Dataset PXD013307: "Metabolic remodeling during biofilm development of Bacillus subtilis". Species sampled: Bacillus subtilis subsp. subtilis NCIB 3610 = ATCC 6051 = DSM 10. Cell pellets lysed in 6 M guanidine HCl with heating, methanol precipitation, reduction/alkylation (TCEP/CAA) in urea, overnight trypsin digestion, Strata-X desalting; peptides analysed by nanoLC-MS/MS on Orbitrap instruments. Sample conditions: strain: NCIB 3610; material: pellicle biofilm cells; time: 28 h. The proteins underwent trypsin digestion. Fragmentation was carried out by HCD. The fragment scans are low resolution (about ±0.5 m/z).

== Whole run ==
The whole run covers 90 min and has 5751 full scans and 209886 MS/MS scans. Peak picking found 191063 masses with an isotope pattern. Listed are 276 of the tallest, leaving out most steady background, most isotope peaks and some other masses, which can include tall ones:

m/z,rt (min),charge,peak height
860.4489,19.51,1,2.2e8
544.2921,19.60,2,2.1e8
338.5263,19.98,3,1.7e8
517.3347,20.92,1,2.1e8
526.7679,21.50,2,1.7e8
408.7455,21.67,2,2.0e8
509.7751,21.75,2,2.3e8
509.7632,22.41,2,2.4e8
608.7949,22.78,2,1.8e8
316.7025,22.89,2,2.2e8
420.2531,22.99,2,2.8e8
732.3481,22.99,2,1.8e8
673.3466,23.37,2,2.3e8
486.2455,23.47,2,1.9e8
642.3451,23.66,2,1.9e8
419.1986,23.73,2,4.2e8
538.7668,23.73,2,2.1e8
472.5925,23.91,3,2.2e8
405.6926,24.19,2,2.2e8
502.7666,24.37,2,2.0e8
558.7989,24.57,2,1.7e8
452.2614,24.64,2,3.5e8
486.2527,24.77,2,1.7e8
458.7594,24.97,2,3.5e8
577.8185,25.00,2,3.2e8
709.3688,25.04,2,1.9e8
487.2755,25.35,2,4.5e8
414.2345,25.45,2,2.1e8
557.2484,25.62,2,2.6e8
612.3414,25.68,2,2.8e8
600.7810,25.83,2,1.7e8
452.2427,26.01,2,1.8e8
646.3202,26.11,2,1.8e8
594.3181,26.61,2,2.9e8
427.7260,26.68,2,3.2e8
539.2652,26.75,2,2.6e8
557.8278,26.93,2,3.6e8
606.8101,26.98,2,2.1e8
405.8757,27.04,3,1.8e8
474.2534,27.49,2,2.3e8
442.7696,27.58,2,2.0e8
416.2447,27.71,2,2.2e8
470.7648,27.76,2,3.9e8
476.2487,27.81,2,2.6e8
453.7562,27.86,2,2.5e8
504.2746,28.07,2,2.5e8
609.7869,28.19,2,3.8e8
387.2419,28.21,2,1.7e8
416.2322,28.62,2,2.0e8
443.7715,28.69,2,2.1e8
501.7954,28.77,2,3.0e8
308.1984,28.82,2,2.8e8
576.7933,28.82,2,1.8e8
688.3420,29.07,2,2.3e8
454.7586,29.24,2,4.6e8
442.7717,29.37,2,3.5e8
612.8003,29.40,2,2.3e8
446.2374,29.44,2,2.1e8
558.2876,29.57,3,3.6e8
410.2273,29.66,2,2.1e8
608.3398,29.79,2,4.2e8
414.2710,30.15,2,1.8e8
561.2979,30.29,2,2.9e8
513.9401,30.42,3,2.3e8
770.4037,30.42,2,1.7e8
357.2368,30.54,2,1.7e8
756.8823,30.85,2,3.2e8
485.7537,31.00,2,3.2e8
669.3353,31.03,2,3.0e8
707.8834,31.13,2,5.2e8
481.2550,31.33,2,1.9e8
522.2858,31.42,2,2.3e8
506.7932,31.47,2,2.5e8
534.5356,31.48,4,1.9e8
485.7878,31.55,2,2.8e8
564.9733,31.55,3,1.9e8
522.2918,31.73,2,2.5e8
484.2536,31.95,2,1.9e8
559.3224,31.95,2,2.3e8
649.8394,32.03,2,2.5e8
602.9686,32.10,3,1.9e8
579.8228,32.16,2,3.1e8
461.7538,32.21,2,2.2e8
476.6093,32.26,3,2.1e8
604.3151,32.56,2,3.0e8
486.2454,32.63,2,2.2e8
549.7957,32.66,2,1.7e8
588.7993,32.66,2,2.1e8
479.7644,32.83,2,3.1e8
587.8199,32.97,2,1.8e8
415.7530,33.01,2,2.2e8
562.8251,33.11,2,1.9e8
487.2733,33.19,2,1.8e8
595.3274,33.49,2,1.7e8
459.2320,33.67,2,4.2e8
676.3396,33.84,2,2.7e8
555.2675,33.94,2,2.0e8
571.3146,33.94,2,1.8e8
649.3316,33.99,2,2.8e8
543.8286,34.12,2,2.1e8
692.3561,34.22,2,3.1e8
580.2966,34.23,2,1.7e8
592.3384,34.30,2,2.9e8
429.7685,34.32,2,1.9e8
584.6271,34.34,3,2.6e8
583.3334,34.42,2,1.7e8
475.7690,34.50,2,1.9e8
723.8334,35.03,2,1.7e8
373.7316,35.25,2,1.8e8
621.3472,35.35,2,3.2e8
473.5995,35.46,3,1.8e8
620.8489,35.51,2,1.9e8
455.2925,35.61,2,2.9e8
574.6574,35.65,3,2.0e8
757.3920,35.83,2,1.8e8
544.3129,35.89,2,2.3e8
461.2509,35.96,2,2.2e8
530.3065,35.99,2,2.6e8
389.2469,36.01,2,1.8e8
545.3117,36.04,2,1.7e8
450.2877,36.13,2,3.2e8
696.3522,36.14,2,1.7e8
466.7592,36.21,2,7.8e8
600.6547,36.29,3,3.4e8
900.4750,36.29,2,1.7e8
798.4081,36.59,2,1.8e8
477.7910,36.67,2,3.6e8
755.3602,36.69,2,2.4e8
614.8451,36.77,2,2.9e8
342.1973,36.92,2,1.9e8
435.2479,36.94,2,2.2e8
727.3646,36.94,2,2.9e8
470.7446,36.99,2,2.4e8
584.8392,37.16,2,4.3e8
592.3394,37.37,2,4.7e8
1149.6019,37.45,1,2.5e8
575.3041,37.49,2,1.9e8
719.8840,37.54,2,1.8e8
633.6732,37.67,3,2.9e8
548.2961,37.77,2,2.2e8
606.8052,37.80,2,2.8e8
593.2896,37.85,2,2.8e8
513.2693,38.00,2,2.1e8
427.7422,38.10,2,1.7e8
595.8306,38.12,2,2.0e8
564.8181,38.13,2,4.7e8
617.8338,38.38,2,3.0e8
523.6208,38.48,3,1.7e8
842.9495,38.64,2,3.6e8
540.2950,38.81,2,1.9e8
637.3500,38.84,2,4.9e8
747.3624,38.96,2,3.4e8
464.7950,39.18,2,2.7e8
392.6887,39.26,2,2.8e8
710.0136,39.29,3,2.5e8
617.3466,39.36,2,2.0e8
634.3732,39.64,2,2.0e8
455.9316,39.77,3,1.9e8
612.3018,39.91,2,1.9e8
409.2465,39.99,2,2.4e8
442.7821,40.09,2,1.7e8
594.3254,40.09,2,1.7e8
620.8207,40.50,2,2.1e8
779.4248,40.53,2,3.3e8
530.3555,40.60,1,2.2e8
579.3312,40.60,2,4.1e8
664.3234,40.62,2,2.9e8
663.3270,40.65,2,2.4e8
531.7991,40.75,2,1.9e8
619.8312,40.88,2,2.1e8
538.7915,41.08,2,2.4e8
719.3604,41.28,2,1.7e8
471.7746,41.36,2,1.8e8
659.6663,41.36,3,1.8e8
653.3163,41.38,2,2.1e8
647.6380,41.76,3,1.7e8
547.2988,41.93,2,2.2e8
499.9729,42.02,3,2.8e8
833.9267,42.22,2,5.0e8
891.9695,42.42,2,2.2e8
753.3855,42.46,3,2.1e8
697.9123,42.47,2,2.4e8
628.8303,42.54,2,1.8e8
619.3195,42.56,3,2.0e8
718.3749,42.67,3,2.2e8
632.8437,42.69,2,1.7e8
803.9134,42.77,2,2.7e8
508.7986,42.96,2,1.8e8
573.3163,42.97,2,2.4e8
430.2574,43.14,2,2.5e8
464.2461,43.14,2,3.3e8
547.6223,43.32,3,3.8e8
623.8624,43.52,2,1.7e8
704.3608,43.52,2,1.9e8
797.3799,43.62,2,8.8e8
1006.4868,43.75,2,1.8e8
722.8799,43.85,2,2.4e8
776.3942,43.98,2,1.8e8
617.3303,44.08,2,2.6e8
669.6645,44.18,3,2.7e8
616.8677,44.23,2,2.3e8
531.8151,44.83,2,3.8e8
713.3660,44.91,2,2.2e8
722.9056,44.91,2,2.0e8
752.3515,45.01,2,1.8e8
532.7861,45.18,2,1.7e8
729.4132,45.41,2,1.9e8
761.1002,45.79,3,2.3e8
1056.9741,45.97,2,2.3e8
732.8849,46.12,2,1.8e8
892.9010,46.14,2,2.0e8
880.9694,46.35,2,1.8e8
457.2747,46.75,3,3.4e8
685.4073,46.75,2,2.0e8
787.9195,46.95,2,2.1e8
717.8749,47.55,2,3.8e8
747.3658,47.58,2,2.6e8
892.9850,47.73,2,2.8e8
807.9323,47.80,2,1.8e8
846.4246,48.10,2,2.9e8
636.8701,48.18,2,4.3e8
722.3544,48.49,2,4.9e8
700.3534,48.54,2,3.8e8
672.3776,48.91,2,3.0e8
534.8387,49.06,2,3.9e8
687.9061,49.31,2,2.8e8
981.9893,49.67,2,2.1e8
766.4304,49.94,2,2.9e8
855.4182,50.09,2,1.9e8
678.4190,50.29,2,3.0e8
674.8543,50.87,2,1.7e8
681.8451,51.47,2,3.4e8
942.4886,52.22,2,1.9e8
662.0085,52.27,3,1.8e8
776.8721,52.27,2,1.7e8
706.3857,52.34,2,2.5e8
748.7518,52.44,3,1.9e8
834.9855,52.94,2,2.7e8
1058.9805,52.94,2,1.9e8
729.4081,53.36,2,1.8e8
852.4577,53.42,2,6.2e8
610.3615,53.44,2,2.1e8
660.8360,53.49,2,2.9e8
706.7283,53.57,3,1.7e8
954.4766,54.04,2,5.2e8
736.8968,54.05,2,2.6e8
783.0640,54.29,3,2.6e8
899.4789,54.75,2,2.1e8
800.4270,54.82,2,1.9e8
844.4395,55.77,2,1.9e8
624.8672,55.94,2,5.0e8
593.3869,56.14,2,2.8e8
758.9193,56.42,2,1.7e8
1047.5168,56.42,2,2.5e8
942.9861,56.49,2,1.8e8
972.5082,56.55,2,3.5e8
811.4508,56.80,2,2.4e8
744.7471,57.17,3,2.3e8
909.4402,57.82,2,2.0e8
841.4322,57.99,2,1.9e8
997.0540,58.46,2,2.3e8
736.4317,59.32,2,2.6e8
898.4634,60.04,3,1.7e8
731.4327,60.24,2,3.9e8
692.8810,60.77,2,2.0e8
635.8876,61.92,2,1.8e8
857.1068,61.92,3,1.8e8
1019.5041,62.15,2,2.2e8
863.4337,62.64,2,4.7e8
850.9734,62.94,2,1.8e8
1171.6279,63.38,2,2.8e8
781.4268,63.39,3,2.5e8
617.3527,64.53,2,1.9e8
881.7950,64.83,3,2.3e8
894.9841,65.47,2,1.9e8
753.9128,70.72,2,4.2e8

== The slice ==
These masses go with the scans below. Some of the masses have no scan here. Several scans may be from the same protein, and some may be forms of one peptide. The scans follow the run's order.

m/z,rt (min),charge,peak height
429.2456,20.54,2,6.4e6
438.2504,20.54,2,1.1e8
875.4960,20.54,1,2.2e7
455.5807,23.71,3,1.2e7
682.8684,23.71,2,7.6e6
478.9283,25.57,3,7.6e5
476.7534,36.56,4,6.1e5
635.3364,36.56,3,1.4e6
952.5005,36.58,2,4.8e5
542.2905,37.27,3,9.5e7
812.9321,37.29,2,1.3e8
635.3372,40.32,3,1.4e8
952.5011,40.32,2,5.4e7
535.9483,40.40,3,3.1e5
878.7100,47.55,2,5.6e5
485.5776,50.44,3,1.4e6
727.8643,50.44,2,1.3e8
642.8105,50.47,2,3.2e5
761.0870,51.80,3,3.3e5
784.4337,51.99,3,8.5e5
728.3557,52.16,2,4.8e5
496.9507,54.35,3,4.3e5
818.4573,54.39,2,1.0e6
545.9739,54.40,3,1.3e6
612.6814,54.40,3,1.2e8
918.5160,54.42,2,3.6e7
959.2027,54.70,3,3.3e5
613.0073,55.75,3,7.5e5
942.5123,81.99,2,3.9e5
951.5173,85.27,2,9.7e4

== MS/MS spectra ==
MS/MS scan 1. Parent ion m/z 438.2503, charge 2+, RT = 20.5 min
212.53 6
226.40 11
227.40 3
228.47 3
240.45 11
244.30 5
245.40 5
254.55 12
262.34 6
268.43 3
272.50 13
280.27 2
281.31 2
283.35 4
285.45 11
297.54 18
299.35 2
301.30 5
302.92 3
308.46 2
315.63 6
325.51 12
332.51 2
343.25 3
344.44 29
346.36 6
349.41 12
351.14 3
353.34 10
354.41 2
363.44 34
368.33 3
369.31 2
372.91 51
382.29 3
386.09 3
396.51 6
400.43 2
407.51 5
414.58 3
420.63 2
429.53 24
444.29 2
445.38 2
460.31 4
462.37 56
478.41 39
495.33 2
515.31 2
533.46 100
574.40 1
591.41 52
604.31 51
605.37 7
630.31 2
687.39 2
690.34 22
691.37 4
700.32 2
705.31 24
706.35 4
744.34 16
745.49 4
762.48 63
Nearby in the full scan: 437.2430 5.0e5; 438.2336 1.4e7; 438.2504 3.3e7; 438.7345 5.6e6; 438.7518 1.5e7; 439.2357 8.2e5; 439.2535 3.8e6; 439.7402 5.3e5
Annotation: 262.34 is y_2, 363.44 is y_3, 462.37 is y_4, 533.46 is y_5, 604.31 is y_6, 705.31 is y_7, 353.34 is y_7++, 762.48 is y_8, 272.50 is b_3, 343.25 is b_4, 346.36 is y_3-NH3, 344.44 is y_7-H2O++, 429.53 is parent-H2O++, 605.37 is y_6 isotope, 706.35 is y_7 isotope
Call: LGTAAVTSR [99%]

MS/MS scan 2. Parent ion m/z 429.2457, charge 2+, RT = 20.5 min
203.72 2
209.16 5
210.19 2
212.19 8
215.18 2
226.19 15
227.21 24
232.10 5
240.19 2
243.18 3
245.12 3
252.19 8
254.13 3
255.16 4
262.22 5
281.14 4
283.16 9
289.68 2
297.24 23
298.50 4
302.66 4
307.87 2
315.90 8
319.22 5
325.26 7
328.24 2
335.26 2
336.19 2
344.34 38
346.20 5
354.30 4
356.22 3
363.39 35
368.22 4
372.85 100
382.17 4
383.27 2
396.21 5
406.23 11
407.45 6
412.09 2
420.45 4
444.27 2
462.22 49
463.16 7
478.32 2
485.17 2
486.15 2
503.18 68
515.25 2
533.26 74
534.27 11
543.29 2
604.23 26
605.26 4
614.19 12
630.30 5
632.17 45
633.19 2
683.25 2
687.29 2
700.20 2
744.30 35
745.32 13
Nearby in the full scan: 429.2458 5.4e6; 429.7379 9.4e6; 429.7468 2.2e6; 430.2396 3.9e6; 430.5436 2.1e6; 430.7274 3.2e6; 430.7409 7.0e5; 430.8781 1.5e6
Compared with scan 1, this peptide measures about 18.01 Da lighter. Shared peaks include that scan's y_2, y_3, y_4, y_5 and y_6. Shifted by that mass, divided by the ion's charge: scan 1's b_3 to 254.13, b_4 to 325.26, y_7 to 687.29, y_7++ to 344.34, y_8 to 744.30.
Annotation: 262.22 is y_2, 363.39 is y_3, 462.22 is y_4, 533.26 is y_5, 604.23 is y_6, 687.29 is y_7, 344.34 is y_7++, 744.30 is y_8, 372.85 is y_8++, 254.13 is b_3, 325.26 is b_4, 396.21 is b_5, 683.25 is b_8, 245.12 is y_2-NH3, 346.20 is y_3-NH3, 444.27 is y_4-H2O, 515.25 is y_5-H2O, 226.19 is a_3, 297.24 is a_4, 463.16 is y_4 isotope, 534.27 is y_5 isotope, 605.26 is y_6 isotope, 745.32 is y_8 isotope
Call: LGT[Dehydrated]AAVTSR [90%]

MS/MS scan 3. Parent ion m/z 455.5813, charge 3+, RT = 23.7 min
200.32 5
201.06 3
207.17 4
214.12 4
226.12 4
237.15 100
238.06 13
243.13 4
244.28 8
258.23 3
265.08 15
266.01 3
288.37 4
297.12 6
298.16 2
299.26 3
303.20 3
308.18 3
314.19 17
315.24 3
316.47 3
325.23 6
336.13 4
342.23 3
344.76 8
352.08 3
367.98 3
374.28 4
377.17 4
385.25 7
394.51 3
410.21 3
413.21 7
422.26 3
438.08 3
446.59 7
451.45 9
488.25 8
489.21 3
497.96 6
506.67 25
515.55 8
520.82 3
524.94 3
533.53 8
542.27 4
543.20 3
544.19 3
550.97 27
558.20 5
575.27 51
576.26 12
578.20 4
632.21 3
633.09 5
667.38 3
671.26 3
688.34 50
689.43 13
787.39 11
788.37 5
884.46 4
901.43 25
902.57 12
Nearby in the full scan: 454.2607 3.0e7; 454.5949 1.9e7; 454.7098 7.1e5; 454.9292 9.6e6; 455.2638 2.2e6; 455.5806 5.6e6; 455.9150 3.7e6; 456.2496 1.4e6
Annotation: 303.20 is y_2, 374.28 is y_3, 488.25 is y_4, 575.27 is y_5, 688.34 is y_6, 344.76 is y_6++, 787.39 is y_7, 901.43 is y_8, 451.45 is y_8++, 515.55 is y_9++, 550.97 is y_10++, 265.08 is b_2, 336.13 is b_3, 578.20 is b_5, 558.20 is y_5-NH3, 237.15 is a_2, 308.18 is a_3, 489.21 is y_4 isotope, 576.26 is y_5 isotope, 689.43 is y_6 isotope, 788.37 is y_7 isotope, 902.57 is y_8 isotope
Call: TYAQNVISNAKR [99%]

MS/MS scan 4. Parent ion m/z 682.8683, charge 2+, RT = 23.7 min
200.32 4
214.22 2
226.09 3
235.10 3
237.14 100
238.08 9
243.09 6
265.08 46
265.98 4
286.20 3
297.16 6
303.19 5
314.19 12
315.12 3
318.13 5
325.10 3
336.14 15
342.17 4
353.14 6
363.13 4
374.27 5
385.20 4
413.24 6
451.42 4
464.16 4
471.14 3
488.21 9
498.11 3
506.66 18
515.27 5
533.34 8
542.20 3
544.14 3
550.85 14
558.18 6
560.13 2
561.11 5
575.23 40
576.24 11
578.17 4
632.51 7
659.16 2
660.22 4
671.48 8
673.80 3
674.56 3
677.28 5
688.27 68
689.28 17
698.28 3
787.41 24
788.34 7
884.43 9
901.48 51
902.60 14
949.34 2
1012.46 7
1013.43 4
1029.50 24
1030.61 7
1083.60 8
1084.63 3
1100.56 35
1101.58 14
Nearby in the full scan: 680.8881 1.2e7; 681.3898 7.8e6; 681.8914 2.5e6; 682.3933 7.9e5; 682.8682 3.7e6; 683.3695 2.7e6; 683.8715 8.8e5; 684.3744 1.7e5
Same neutral mass as scan 3, at another charge and at about the same time. Shared peaks include that scan's y_3, y_4, y_5, y_6, y_7, y_8, y_9++ and y_10++.
Annotation: 303.19 is y_2, 374.27 is y_3, 488.21 is y_4, 575.23 is y_5, 688.27 is y_6, 787.41 is y_7, 901.48 is y_8, 1029.50 is y_9, 515.27 is y_9++, 1100.56 is y_10, 550.85 is y_10++, 265.08 is b_2, 336.14 is b_3, 464.16 is b_4, 578.17 is b_5, 677.28 is b_6, 286.20 is y_2-NH3, 471.14 is y_4-NH3, 558.18 is y_5-NH3, 884.43 is y_8-NH3, 1012.46 is y_9-NH3, 1083.60 is y_10-NH3, 318.13 is b_3-H2O, 560.13 is b_5-H2O, 561.11 is b_5-NH3, 659.16 is b_6-H2O, 660.22 is b_6-NH3, 237.14 is a_2, 673.80 is parent-H2O++, 576.24 is y_5 isotope, 689.28 is y_6 isotope, 788.34 is y_7 isotope, 902.60 is y_8 isotope, 1013.43 is y_9-NH3 isotope, 1030.61 is y_9 isotope, 1084.63 is y_10-NH3 isotope, 1101.58 is y_10 isotope
Call: TYAQNVISNAKR [99%]

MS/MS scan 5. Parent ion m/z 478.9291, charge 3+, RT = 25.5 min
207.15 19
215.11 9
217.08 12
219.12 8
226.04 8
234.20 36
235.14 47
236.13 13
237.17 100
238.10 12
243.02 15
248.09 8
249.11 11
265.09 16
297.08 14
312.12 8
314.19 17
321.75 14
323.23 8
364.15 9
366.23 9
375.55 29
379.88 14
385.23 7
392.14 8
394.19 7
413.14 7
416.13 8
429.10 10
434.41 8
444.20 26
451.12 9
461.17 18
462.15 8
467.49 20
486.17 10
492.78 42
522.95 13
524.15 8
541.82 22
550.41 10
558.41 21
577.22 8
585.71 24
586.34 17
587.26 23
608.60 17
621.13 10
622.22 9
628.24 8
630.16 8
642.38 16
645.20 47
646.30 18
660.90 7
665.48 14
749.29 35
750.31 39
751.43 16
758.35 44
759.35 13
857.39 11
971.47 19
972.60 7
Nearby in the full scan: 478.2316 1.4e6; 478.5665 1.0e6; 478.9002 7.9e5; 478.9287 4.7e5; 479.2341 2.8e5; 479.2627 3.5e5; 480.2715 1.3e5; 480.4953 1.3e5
Annotation: no ion series assigned
Call: no reliable match

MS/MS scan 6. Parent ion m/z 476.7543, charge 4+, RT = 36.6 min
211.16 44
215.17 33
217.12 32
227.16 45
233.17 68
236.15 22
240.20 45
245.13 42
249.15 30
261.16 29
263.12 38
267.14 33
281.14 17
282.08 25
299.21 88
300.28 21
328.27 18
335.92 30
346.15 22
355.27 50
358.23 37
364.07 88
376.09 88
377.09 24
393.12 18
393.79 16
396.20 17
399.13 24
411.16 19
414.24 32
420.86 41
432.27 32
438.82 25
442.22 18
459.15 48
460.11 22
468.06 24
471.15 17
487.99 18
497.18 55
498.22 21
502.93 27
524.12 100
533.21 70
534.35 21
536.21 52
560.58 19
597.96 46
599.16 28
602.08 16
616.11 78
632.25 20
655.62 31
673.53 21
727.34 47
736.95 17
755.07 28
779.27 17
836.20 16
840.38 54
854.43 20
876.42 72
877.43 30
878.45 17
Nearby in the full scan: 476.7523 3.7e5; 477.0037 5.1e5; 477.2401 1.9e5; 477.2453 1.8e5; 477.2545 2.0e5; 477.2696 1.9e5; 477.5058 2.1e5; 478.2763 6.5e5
Annotation: 432.27 is y_4, 533.21 is y_5, 632.25 is y_6, 779.27 is y_7, 876.42 is y_8, 438.82 is y_8++, 502.93 is y_9++, 616.11 is y_11++, 411.16 is y_11+++, 673.53 is y_12++, 755.07 is y_13++, 536.21 is y_14+++, 299.21 is b_3, 396.20 is b_4, 736.95 is b_13++, 281.14 is b_3-H2O, 282.08 is b_3-NH3, 534.35 is y_5 isotope, 877.43 is y_8 isotope
Call: NAIPYDPEKPFVTSGIR [99%]

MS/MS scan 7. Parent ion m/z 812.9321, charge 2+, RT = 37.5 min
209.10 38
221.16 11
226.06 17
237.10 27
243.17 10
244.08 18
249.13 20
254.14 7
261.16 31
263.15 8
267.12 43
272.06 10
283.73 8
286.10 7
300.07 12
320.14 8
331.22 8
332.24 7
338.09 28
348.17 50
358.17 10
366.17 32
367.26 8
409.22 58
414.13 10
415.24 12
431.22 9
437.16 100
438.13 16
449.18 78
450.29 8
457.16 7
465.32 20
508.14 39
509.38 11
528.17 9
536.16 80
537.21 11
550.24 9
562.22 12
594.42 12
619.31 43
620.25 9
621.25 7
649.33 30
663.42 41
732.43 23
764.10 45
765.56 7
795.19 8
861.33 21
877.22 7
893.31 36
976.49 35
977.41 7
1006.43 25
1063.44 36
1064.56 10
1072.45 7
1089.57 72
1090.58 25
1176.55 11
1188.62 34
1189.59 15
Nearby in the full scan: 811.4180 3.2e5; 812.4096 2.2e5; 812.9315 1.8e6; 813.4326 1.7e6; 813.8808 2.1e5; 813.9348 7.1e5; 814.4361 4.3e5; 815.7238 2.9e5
Annotation: 261.16 is y_2, 348.17 is y_3, 449.18 is y_4, 562.22 is y_5, 619.31 is y_6, 732.43 is y_7, 861.33 is y_8, 976.49 is y_9, 1089.57 is y_10, 1188.62 is y_11, 663.42 is y_12++, 300.07 is b_3, 437.16 is b_4, 536.16 is b_5, 649.33 is b_6, 893.31 is b_8, 1006.43 is b_9, 1063.44 is b_10, 1176.55 is b_11, 243.17 is y_2-H2O, 244.08 is y_2-NH3, 331.22 is y_3-NH3, 1072.45 is y_10-NH3, 272.06 is a_3, 409.22 is a_4, 431.22 is y_4-H2O or y_8++, 438.13 is b_4 isotope, 450.29 is y_4 isotope, 537.21 is b_5 isotope, 620.25 is y_6 isotope, 977.41 is y_9 isotope, 1064.56 is b_10 isotope, 1090.58 is y_10 isotope, 1189.59 is y_11 isotope
Call: VAEHVLDEIGITSNK [99%]

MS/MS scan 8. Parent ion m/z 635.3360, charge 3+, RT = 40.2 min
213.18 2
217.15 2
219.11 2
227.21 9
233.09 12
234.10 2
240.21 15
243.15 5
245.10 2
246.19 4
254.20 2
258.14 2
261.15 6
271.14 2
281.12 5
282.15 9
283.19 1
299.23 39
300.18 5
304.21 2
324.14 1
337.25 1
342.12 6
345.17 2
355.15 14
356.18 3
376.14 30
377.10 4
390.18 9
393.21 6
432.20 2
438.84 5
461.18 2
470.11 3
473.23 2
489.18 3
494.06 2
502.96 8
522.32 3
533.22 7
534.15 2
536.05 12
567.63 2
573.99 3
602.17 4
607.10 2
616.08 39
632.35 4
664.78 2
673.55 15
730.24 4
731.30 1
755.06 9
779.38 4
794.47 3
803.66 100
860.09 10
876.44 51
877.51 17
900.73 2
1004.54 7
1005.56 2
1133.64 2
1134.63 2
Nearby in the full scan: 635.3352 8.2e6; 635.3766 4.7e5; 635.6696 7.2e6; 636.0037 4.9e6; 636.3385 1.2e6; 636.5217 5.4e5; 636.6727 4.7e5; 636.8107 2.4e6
The same neutral mass as scan 6, at another charge, but 4 min later. Recurring here: that scan's y_7, y_8, y_8++, y_9++, y_11++, y_12++, y_13++ and y_14+++.
Annotation: 432.20 is y_4, 533.22 is y_5, 632.35 is y_6, 779.38 is y_7, 390.18 is y_7++, 876.44 is y_8, 438.84 is y_8++, 1004.54 is y_9, 502.96 is y_9++, 1133.64 is y_10, 616.08 is y_11++, 673.55 is y_12++, 755.06 is y_13++, 803.66 is y_14++, 536.05 is y_14+++, 860.09 is y_15++, 299.23 is b_3, 794.47 is y_14-H2O++, 281.12 is b_3-H2O, 282.15 is b_3-NH3, 534.15 is y_5 isotope, 877.51 is y_8 isotope, 1005.56 is y_9 isotope, 1134.63 is y_10 isotope
Call: NAIPYDPEKPFVTSGIR [99%]

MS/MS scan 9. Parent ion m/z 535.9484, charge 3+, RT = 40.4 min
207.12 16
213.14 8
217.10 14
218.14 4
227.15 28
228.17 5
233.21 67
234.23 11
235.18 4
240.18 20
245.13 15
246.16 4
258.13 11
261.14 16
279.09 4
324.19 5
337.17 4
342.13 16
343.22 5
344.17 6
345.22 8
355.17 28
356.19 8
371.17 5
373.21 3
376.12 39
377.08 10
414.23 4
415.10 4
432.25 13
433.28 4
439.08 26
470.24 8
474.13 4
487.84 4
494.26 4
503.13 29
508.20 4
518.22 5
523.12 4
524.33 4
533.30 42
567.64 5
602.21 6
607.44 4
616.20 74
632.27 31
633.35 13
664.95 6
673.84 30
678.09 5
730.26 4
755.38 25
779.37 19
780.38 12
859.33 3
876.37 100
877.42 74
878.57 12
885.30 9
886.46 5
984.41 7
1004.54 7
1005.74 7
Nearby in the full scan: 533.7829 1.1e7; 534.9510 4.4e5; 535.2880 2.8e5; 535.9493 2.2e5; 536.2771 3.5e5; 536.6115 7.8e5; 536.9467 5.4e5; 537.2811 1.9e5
Against scan 8, this peptide measures about 298.16 Da lighter. Recurring here: scan 8's y_7, y_8, y_8++, y_9, y_9++, y_11++, y_12++ and y_13++.
Annotation: 345.22 is y_3, 432.25 is y_4, 217.10 is y_4++, 533.30 is y_5, 632.27 is y_6, 779.37 is y_7, 876.37 is y_8, 439.08 is y_8++, 1004.54 is y_9, 503.13 is y_9++, 616.20 is y_11++, 673.84 is y_12++, 755.38 is y_13++, 261.14 is b_2, 376.12 is b_3, 602.21 is b_5, 730.26 is b_6, 487.84 is b_8++, 233.21 is a_2, 377.08 is b_3 isotope, 433.28 is y_4 isotope, 633.35 is y_6 isotope, 780.38 is y_7 isotope
Call: PYDPEKPFVTSGIR [99%]

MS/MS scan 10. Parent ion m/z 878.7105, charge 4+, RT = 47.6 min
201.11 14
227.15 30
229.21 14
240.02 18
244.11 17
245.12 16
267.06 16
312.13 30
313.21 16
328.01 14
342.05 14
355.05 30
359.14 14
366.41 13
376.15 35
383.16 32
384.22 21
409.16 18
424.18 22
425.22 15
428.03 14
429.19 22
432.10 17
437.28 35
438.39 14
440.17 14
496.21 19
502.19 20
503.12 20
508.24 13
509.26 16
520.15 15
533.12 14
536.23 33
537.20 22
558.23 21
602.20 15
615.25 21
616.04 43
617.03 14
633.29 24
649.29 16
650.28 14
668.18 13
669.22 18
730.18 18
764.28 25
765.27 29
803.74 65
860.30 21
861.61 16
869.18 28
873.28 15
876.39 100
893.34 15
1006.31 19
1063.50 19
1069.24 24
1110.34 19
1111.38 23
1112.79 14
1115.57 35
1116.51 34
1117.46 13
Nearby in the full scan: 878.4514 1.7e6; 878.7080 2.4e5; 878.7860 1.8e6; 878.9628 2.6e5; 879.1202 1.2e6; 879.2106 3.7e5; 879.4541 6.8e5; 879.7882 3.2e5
Annotation: 432.10 is y_4, 533.12 is y_5, 876.39 is y_8, 616.04 is y_11++, 437.28 is b_4, 536.23 is b_5, 649.29 is b_6, 764.28 is b_7, 383.16 is b_7++, 893.34 is b_8, 1006.31 is b_9, 1063.50 is b_10, 861.61 is b_16++, 615.25 is y_6-NH3, 1115.57 is y_10-H2O, 438.39 is b_4 isotope
Call: VAEHVLDEIGITSN[Deamidated]KNAIPYDPEKPFVTSGIR at M+1 [45%]; else VAEHVLDEIGITSNKN[Deamidated]AIPYDPEKPFVTSGIR at M+1 [45%]

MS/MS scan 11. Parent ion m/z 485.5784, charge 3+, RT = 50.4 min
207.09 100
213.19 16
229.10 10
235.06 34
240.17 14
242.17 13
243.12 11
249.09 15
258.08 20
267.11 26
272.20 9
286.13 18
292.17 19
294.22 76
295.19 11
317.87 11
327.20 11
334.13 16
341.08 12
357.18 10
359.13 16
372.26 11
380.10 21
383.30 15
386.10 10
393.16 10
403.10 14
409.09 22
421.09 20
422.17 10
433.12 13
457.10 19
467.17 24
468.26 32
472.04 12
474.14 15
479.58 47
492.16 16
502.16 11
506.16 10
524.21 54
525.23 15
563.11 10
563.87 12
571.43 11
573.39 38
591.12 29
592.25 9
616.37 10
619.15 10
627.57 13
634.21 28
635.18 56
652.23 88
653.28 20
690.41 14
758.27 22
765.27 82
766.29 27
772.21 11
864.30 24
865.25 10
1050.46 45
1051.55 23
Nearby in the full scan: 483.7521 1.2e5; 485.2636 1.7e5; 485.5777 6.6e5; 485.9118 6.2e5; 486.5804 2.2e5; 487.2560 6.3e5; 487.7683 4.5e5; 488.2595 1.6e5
Annotation: 294.22 is y_2, 409.09 is y_3, 524.21 is y_4, 652.23 is y_5, 765.27 is y_6, 383.30 is y_6++, 864.30 is y_7, 1050.46 is y_9, 258.08 is b_3, 591.12 is b_6, 690.41 is b_7, 506.16 is y_4-H2O, 635.18 is y_5-NH3, 240.17 is b_3-H2O, 479.58 is parent-H2O+++, 525.23 is y_4 isotope, 592.25 is b_6 isotope, 653.28 is y_5 isotope, 766.29 is y_6 isotope, 865.25 is y_7 isotope, 1051.55 is y_9 isotope
Call: AVSFGEVLQDDFK [99%]

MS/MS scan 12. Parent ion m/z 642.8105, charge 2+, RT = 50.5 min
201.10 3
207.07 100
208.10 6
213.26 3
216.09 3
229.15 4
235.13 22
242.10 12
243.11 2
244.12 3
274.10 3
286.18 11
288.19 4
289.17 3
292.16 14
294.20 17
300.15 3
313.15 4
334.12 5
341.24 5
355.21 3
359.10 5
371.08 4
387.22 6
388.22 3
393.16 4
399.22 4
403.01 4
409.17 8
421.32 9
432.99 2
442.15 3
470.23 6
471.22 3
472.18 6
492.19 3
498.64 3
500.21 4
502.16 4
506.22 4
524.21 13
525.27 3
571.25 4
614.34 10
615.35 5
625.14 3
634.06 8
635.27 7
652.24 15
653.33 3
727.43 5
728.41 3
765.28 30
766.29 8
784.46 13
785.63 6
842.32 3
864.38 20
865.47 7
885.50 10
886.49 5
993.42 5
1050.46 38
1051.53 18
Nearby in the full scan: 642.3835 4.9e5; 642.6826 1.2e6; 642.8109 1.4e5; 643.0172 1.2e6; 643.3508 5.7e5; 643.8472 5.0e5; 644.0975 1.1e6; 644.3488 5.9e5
Relative to scan 11, the neutral mass is about 170.11 Da lighter. Shared peaks include that scan's y_2, y_3, y_4, y_5, y_6, y_7 and y_9. Shifted by that mass: scan 11's b_6 to 421.32 (b_4 here).
Annotation: 294.20 is y_2, 409.17 is y_3, 524.21 is y_4, 652.24 is y_5, 765.28 is y_6, 864.38 is y_7, 993.42 is y_8, 1050.46 is y_9, 235.13 is b_2, 292.16 is b_3, 421.32 is b_4, 506.22 is y_4-H2O, 274.10 is b_3-H2O, 502.16 is b_5-H2O, 207.07 is a_2, 393.16 is a_4, 492.19 is a_5, 525.27 is y_4 isotope, 653.33 is y_5 isotope, 766.29 is y_6 isotope, 865.47 is y_7 isotope, 1051.53 is y_9 isotope
Call: SFGEVLQDDFK [99%]

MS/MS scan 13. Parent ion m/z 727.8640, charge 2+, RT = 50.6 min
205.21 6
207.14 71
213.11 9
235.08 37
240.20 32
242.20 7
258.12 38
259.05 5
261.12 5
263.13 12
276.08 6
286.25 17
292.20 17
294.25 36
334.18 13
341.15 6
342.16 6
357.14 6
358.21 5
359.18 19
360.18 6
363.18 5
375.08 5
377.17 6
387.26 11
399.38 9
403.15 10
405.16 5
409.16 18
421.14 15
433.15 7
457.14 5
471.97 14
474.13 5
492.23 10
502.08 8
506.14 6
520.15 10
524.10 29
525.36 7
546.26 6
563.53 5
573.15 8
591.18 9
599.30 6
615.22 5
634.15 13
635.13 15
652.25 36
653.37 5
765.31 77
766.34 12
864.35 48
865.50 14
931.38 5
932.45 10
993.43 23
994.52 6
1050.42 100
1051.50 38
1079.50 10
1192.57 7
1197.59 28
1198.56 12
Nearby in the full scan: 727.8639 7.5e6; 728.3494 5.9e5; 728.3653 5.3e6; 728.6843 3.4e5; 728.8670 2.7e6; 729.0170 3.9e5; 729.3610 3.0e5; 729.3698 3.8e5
Same neutral mass as scan 11, in a different charge state and at about the same time. Shared peaks include scan 11's b_6, y_2, y_3, y_4, y_5, y_6, y_7 and y_9.
Annotation: 294.25 is y_2, 409.16 is y_3, 524.10 is y_4, 652.25 is y_5, 765.31 is y_6, 864.35 is y_7, 993.43 is y_8, 1050.42 is y_9, 1197.59 is y_10, 599.30 is y_10++, 258.12 is b_3, 405.16 is b_4, 591.18 is b_6, 931.38 is b_9, 276.08 is y_2-H2O, 506.14 is y_4-H2O, 635.13 is y_5-NH3, 240.20 is b_3-H2O, 387.26 is b_4-H2O, 573.15 is b_6-H2O, 377.17 is a_4, 653.37 is y_5 isotope, 766.34 is y_6 isotope, 865.50 is y_7 isotope, 994.52 is y_8 isotope, 1051.50 is y_9 isotope, 1198.56 is y_10 isotope
Call: AVSFGEVLQDDFK [99%]

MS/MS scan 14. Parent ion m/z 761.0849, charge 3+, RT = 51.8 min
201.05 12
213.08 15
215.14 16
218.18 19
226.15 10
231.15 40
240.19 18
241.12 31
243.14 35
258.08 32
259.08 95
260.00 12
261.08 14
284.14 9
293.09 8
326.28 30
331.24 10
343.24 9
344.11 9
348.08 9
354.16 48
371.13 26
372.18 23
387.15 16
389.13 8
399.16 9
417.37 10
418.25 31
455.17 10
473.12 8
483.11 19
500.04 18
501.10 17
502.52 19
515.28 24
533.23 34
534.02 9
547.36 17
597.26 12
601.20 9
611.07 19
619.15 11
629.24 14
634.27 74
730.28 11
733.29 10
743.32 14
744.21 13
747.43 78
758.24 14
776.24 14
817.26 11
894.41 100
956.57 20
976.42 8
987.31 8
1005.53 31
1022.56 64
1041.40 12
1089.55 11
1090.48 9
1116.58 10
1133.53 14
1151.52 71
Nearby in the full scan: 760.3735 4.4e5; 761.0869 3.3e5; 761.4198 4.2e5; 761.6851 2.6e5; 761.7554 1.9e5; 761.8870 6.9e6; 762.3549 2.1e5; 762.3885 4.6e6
Against scan 7, this peptide measures about 656.38 Da heavier. The peaks in common include scan 7's y_2, y_3, y_6, y_9 and y_10. Shifted by that mass: that scan's b_3 to 956.57 (b_10 here).
Annotation: 261.08 is y_2, 348.08 is y_3, 619.15 is y_6, 976.42 is y_9, 1089.55 is y_10, 1041.40 is y_20++, 201.05 is b_2, 258.08 is b_3, 371.13 is b_4, 956.57 is b_10, 547.36 is b_11++, 597.26 is b_12++, 243.14 is y_2-H2O, 601.20 is y_6-H2O, 1090.48 is y_10 isotope
Call: SLGLTGKVAEHVLDEIGITSNK [90%]

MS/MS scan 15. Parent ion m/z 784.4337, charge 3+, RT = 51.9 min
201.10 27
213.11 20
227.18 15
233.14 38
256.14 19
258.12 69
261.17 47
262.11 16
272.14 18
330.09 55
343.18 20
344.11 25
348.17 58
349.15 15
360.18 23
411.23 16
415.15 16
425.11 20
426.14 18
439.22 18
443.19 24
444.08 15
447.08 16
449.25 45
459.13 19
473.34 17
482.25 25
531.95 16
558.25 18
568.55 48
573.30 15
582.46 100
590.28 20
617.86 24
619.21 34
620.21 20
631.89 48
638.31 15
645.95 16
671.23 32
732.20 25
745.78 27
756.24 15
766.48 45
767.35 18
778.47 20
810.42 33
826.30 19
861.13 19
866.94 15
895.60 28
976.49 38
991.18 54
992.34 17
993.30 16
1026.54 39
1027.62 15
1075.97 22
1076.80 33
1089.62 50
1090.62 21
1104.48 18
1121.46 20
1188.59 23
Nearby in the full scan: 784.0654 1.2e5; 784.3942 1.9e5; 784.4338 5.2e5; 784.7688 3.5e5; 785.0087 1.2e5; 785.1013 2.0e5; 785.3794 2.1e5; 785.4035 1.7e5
Annotation: no ion series assigned
Call: unidentified

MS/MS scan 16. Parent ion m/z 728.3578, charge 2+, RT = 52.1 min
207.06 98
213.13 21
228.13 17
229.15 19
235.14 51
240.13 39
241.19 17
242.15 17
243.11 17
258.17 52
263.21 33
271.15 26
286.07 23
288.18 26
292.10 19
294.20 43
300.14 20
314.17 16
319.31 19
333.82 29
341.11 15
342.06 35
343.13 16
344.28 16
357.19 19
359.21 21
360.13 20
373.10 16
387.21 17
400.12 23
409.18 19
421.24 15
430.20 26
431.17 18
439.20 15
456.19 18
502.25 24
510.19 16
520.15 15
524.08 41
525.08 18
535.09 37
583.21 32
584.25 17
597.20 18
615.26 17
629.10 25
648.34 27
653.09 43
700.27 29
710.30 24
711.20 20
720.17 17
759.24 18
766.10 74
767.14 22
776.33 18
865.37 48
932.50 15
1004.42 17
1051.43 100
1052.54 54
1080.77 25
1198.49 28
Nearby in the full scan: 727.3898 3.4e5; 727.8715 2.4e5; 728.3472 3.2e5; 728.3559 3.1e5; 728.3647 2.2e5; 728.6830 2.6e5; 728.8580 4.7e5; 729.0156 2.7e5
Against scan 13, this peptide measures about 0.99 Da heavier. The peaks in common include scan 13's b_3, y_2, y_3 and y_4.
Annotation: 294.20 is y_2, 409.18 is y_3, 524.08 is y_4, 653.09 is y_5, 766.10 is y_6, 865.37 is y_7, 1051.43 is y_9, 1198.49 is y_10, 258.17 is b_3, 932.50 is b_9, 240.13 is b_3-H2O, 387.21 is b_4-H2O, 525.08 is y_4 isotope, 767.14 is y_6 isotope, 1052.54 is y_9 isotope
Call: AVSFGEVLQ[Deamidated]DDFK [99%]

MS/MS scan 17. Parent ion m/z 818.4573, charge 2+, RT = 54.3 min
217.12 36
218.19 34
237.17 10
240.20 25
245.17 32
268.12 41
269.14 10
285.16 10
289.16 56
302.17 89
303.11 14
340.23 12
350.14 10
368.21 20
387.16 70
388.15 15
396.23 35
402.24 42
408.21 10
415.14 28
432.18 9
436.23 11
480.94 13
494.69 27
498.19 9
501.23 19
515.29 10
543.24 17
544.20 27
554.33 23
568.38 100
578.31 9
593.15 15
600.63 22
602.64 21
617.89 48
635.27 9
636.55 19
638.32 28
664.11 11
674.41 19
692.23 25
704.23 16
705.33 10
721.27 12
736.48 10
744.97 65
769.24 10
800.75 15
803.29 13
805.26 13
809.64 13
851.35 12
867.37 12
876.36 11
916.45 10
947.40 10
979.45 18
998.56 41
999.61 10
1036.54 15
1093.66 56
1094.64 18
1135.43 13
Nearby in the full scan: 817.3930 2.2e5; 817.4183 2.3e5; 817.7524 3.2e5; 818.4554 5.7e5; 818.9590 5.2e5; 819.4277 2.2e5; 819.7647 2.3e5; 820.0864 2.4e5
Annotation: 289.16 is y_3, 402.24 is y_4, 501.23 is y_5, 638.32 is y_6, 769.24 is y_7, 979.45 is y_9, 1036.54 is y_10, 1093.66 is y_11, 744.97 is y_15++, 245.17 is b_2, 302.17 is b_3, 415.14 is b_4, 543.24 is b_5, 867.37 is b_9, 998.56 is b_10, 1135.43 is b_11, 568.38 is b_11++, 617.89 is b_12++, 217.12 is a_2, 387.16 is a_4, 515.29 is a_5, 809.64 is parent-H2O++, 999.61 is b_10 isotope, 1094.64 is y_11 isotope
Call: FPGIQGGPLMHVIAAK [99%]

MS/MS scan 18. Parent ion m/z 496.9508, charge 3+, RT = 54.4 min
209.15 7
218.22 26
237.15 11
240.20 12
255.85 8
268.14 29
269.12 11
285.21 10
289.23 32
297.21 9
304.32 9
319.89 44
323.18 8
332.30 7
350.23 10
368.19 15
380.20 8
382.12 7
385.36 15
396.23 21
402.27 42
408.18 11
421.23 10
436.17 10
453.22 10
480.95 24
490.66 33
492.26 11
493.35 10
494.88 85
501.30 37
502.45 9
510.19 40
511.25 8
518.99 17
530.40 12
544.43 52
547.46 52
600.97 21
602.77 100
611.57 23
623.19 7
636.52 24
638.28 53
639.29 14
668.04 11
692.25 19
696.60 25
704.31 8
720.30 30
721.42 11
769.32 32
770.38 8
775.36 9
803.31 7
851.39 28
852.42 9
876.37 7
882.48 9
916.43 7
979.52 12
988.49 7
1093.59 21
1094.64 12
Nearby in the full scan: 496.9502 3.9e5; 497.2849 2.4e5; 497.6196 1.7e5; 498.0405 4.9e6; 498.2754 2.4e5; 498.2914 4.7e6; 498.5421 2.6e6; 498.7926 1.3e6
Compared with scan 17, this peptide measures about 147.07 Da lighter. The two peak together, so the shorter may have broken off the longer in the ion source. Shared peaks include scan 17's y_3, y_4, y_5, y_6, y_7, y_9 and y_11. Shifted by that mass: scan 17's b_4 to 268.14 (b_3 here), b_5 to 396.23 (b_4 here), b_9 to 720.30 (b_8 here), b_10 to 851.39 (b_9 here), b_11 to 988.49 (b_10 here).
Annotation: 218.22 is y_2, 289.23 is y_3, 402.27 is y_4, 501.30 is y_5, 638.28 is y_6, 319.89 is y_6++, 769.32 is y_7, 385.36 is y_7++, 882.48 is y_8, 979.52 is y_9, 518.99 is y_10++, 1093.59 is y_11, 547.46 is y_11++, 611.57 is y_12++, 408.18 is y_12+++, 668.04 is y_13++, 696.60 is y_14++, 268.14 is b_3, 396.23 is b_4, 453.22 is b_5, 510.19 is b_6, 304.32 is b_7++, 720.30 is b_8, 851.39 is b_9, 988.49 is b_10, 494.88 is b_10++, 544.43 is b_11++, 600.97 is b_12++, 636.52 is b_13++, 436.17 is b_5-NH3, 492.26 is b_6-H2O, 240.20 is a_3, 368.19 is a_4, 502.45 is y_5 isotope, 511.25 is b_6 isotope, 639.29 is y_6 isotope, 721.42 is b_8 isotope, 770.38 is y_7 isotope, 852.42 is b_9 isotope, 1094.64 is y_11 isotope
Call: PGIQGGPLMHVIAAK [99%]

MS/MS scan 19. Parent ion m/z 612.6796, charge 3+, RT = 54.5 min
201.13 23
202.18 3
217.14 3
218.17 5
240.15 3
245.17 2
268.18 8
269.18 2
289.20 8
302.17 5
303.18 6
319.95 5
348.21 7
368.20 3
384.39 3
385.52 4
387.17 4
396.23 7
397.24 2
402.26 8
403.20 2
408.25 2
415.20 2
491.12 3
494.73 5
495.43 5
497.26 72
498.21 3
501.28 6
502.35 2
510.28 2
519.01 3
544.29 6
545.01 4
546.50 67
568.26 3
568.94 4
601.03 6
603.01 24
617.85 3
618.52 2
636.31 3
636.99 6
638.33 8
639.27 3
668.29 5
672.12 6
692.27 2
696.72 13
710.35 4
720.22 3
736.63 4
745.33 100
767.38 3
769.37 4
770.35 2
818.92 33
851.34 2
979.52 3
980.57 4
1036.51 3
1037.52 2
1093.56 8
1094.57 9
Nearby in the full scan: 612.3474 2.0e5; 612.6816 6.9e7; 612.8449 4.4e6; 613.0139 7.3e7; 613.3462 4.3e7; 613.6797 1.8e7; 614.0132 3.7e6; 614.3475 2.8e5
Relative to scan 17, this peptide measures about 200.12 Da heavier. The two peak together, so the shorter may have broken off the longer in the ion source. Recurring here: that scan's y_4, y_5, y_6, y_7, y_9, y_10, y_11 and y_15++.
Annotation: 218.17 is y_2, 289.20 is y_3, 402.26 is y_4, 501.28 is y_5, 638.33 is y_6, 769.37 is y_7, 979.52 is y_9, 1036.51 is y_10, 1093.56 is y_11, 696.72 is y_14++, 745.33 is y_15++, 497.26 is y_15+++, 818.92 is y_16++, 201.13 is b_2, 348.21 is b_3, 603.01 is y_12-NH3++, 403.20 is y_4 isotope, 639.27 is y_6 isotope, 770.35 is y_7 isotope
Call: SIFPGIQGGPLMHVIAAK [99%]

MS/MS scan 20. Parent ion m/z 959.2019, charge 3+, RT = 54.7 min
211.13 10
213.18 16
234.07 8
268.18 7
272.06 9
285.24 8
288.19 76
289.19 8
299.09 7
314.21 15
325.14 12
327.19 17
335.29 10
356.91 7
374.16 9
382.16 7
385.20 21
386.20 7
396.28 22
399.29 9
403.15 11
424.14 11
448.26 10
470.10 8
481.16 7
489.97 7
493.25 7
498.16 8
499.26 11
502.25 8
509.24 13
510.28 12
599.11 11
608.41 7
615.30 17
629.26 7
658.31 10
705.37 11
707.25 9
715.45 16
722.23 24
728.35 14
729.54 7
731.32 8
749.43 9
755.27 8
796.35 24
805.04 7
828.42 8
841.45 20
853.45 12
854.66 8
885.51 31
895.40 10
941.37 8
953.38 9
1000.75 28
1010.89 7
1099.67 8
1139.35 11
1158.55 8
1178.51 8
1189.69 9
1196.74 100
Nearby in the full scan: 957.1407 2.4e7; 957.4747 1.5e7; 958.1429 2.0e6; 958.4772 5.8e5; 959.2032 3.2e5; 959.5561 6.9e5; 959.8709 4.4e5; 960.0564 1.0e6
Annotation: 288.19 is y_2, 403.15 is y_3, 502.25 is y_4, 615.30 is y_5, 728.35 is y_6, 841.45 is y_7, 489.97 is y_8++, 755.27 is y_14++, 805.04 is y_15++, 1010.89 is y_19++, 1139.35 is y_21++, 314.21 is b_3, 385.20 is b_4, 498.16 is b_5, 599.11 is b_6, 828.42 is a_8, 885.51 is a_9, 1189.69 is y_22++ or y_10-H2O, 953.38 is parent-H2O+++, 729.54 is y_6 isotope
Call: LAEALTKEGIQLVSGGTDNHLILVDLR [99%]

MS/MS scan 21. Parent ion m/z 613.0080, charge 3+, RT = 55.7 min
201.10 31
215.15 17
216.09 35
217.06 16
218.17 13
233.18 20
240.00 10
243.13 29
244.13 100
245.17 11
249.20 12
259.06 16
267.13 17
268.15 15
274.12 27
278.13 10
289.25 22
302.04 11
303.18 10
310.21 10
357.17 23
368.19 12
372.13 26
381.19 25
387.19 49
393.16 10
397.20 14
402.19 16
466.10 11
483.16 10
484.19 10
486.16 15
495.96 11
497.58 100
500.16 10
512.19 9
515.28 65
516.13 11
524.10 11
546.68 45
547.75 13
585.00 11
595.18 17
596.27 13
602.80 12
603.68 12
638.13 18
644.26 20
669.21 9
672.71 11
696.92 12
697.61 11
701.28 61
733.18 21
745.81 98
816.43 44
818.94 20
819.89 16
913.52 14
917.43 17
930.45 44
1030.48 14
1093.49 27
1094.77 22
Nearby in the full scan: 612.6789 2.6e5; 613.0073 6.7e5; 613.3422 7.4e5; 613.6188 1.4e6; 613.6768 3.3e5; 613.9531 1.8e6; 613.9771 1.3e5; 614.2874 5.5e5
Compared with scan 19, this peptide measures about 0.99 Da heavier. The peaks in common include that scan's b_2, y_3, y_4, y_11, y_14++, y_15++, y_15+++ and y_16++.
Annotation: 289.25 is y_3, 402.19 is y_4, 1093.49 is y_11, 696.92 is y_14++, 745.81 is y_15++, 497.58 is y_15+++, 818.94 is y_16++, 201.10 is b_2
Call: SIFPGIQ[Deamidated]GGPLMHVIAAK [65%]; else something else [35%]

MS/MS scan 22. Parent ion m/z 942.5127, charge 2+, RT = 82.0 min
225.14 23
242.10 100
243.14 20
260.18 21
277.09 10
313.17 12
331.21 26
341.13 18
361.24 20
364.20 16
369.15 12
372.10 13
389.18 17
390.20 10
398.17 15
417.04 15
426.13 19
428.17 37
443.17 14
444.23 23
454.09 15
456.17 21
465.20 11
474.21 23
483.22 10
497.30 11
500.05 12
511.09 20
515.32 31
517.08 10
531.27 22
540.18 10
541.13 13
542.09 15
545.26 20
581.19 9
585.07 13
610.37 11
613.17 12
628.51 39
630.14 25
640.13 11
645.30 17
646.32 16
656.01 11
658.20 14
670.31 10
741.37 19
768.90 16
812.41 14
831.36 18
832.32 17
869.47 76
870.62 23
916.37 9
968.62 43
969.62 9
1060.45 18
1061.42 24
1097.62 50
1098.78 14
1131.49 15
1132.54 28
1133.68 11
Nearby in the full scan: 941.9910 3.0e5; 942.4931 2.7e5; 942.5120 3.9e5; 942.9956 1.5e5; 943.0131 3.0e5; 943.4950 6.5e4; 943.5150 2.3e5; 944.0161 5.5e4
Annotation: 260.18 is y_2, 331.21 is y_3, 444.23 is y_4, 515.32 is y_5, 628.51 is y_6, 741.37 is y_7, 812.41 is y_8, 869.47 is y_9, 968.62 is y_10, 1097.62 is y_11, 474.21 is b_5, 545.26 is b_6, 658.20 is b_7, 916.37 is b_9, 242.10 is y_2-H2O, 313.17 is y_3-H2O, 497.30 is y_5-H2O, 610.37 is y_6-H2O, 341.13 is b_4-H2O, 456.17 is b_5-H2O, 640.13 is b_7-H2O, 517.08 is a_6, 870.62 is y_9 isotope, 969.62 is y_10 isotope, 1098.78 is y_11 isotope
Call: GFD[Dehydrated]GDALEEVGAIIALALK [60%]; else GFDGD[Dehydrated]ALEEVGAIIALALK [25%]; else something else [15%]

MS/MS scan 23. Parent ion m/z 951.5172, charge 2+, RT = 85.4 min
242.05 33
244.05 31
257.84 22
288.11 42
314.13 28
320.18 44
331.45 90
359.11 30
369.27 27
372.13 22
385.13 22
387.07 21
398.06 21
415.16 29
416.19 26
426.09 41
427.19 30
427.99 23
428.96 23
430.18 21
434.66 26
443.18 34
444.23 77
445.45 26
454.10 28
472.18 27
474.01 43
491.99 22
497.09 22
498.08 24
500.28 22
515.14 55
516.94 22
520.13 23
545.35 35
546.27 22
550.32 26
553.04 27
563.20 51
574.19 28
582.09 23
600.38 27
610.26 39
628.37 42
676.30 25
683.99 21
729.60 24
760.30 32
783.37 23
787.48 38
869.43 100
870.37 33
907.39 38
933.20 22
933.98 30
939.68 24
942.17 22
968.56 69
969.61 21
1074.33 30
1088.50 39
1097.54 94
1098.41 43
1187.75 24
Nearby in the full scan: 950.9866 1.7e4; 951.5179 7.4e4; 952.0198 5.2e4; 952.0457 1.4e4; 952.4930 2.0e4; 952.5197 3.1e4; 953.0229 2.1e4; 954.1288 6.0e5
Annotation: 444.23 is y_4, 515.14 is y_5, 628.37 is y_6, 869.43 is y_9, 968.56 is y_10, 1097.54 is y_11, 320.18 is b_3, 491.99 is b_5, 563.20 is b_6, 676.30 is b_7, 242.05 is y_2-H2O, 314.13 is y_3-NH3, 610.26 is y_6-H2O, 359.11 is b_4-H2O, 474.01 is b_5-H2O, 870.37 is y_9 isotope, 969.61 is y_10 isotope, 1098.41 is y_11 isotope
Call: GFDGDALEEVGAIIALALK [99%]

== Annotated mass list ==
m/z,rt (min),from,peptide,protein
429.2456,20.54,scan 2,LGT[Dehydrated]AAVTSR,glyA
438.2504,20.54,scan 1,LGTAAVTSR,glyA
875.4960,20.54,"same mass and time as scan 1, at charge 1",LGTAAVTSR,glyA
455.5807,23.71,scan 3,TYAQNVISNAKR,glyA
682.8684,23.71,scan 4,TYAQNVISNAKR,glyA
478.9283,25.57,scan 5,unassigned,-
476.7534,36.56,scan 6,NAIPYDPEKPFVTSGIR,glyA
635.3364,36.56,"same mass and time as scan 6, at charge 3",NAIPYDPEKPFVTSGIR,glyA
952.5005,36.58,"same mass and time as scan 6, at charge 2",NAIPYDPEKPFVTSGIR,glyA
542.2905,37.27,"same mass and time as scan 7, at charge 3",VAEHVLDEIGITSNK,glyA
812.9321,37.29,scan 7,VAEHVLDEIGITSNK,glyA
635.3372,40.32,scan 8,NAIPYDPEKPFVTSGIR,glyA
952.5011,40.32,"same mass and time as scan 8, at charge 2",NAIPYDPEKPFVTSGIR,glyA
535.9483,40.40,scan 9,PYDPEKPFVTSGIR,glyA
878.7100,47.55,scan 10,VAEHVLDEIGITSN[Deamidated]KNAIPYDPEKPFVTSGIR at M+1 (uncertain),glyA
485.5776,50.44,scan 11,AVSFGEVLQDDFK,glyA
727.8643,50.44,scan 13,AVSFGEVLQDDFK,glyA
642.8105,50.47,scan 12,SFGEVLQDDFK,glyA
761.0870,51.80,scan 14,SLGLTGKVAEHVLDEIGITSNK,glyA
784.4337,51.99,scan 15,unassigned,-
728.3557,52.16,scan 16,AVSFGEVLQ[Deamidated]DDFK,glyA
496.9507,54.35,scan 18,PGIQGGPLMHVIAAK,glyA
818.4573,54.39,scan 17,FPGIQGGPLMHVIAAK,glyA
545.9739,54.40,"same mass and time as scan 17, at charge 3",FPGIQGGPLMHVIAAK,glyA
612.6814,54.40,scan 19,SIFPGIQGGPLMHVIAAK,glyA
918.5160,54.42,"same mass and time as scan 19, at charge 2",SIFPGIQGGPLMHVIAAK,glyA
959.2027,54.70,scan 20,LAEALTKEGIQLVSGGTDNHLILVDLR,glyA
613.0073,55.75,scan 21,SIFPGIQ[Deamidated]GGPLMHVIAAK (uncertain),"glyA, if the peptide is right"
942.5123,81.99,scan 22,GFD[Dehydrated]GDALEEVGAIIALALK (site uncertain),glyA
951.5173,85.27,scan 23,GFDGDALEEVGAIIALALK,glyA

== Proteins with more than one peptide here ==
- Scans 1, 2, 3, 4, 6, 7, 8, 9, 10, 11, 12, 13, 14, 16, 17, 18, 19, 20, 22 and 23: 14 peptides of Serine hydroxymethyltransferase (glyA, P39148). These scans cover residues 249-385 of its 415 residues. Scan 21 may belong here too.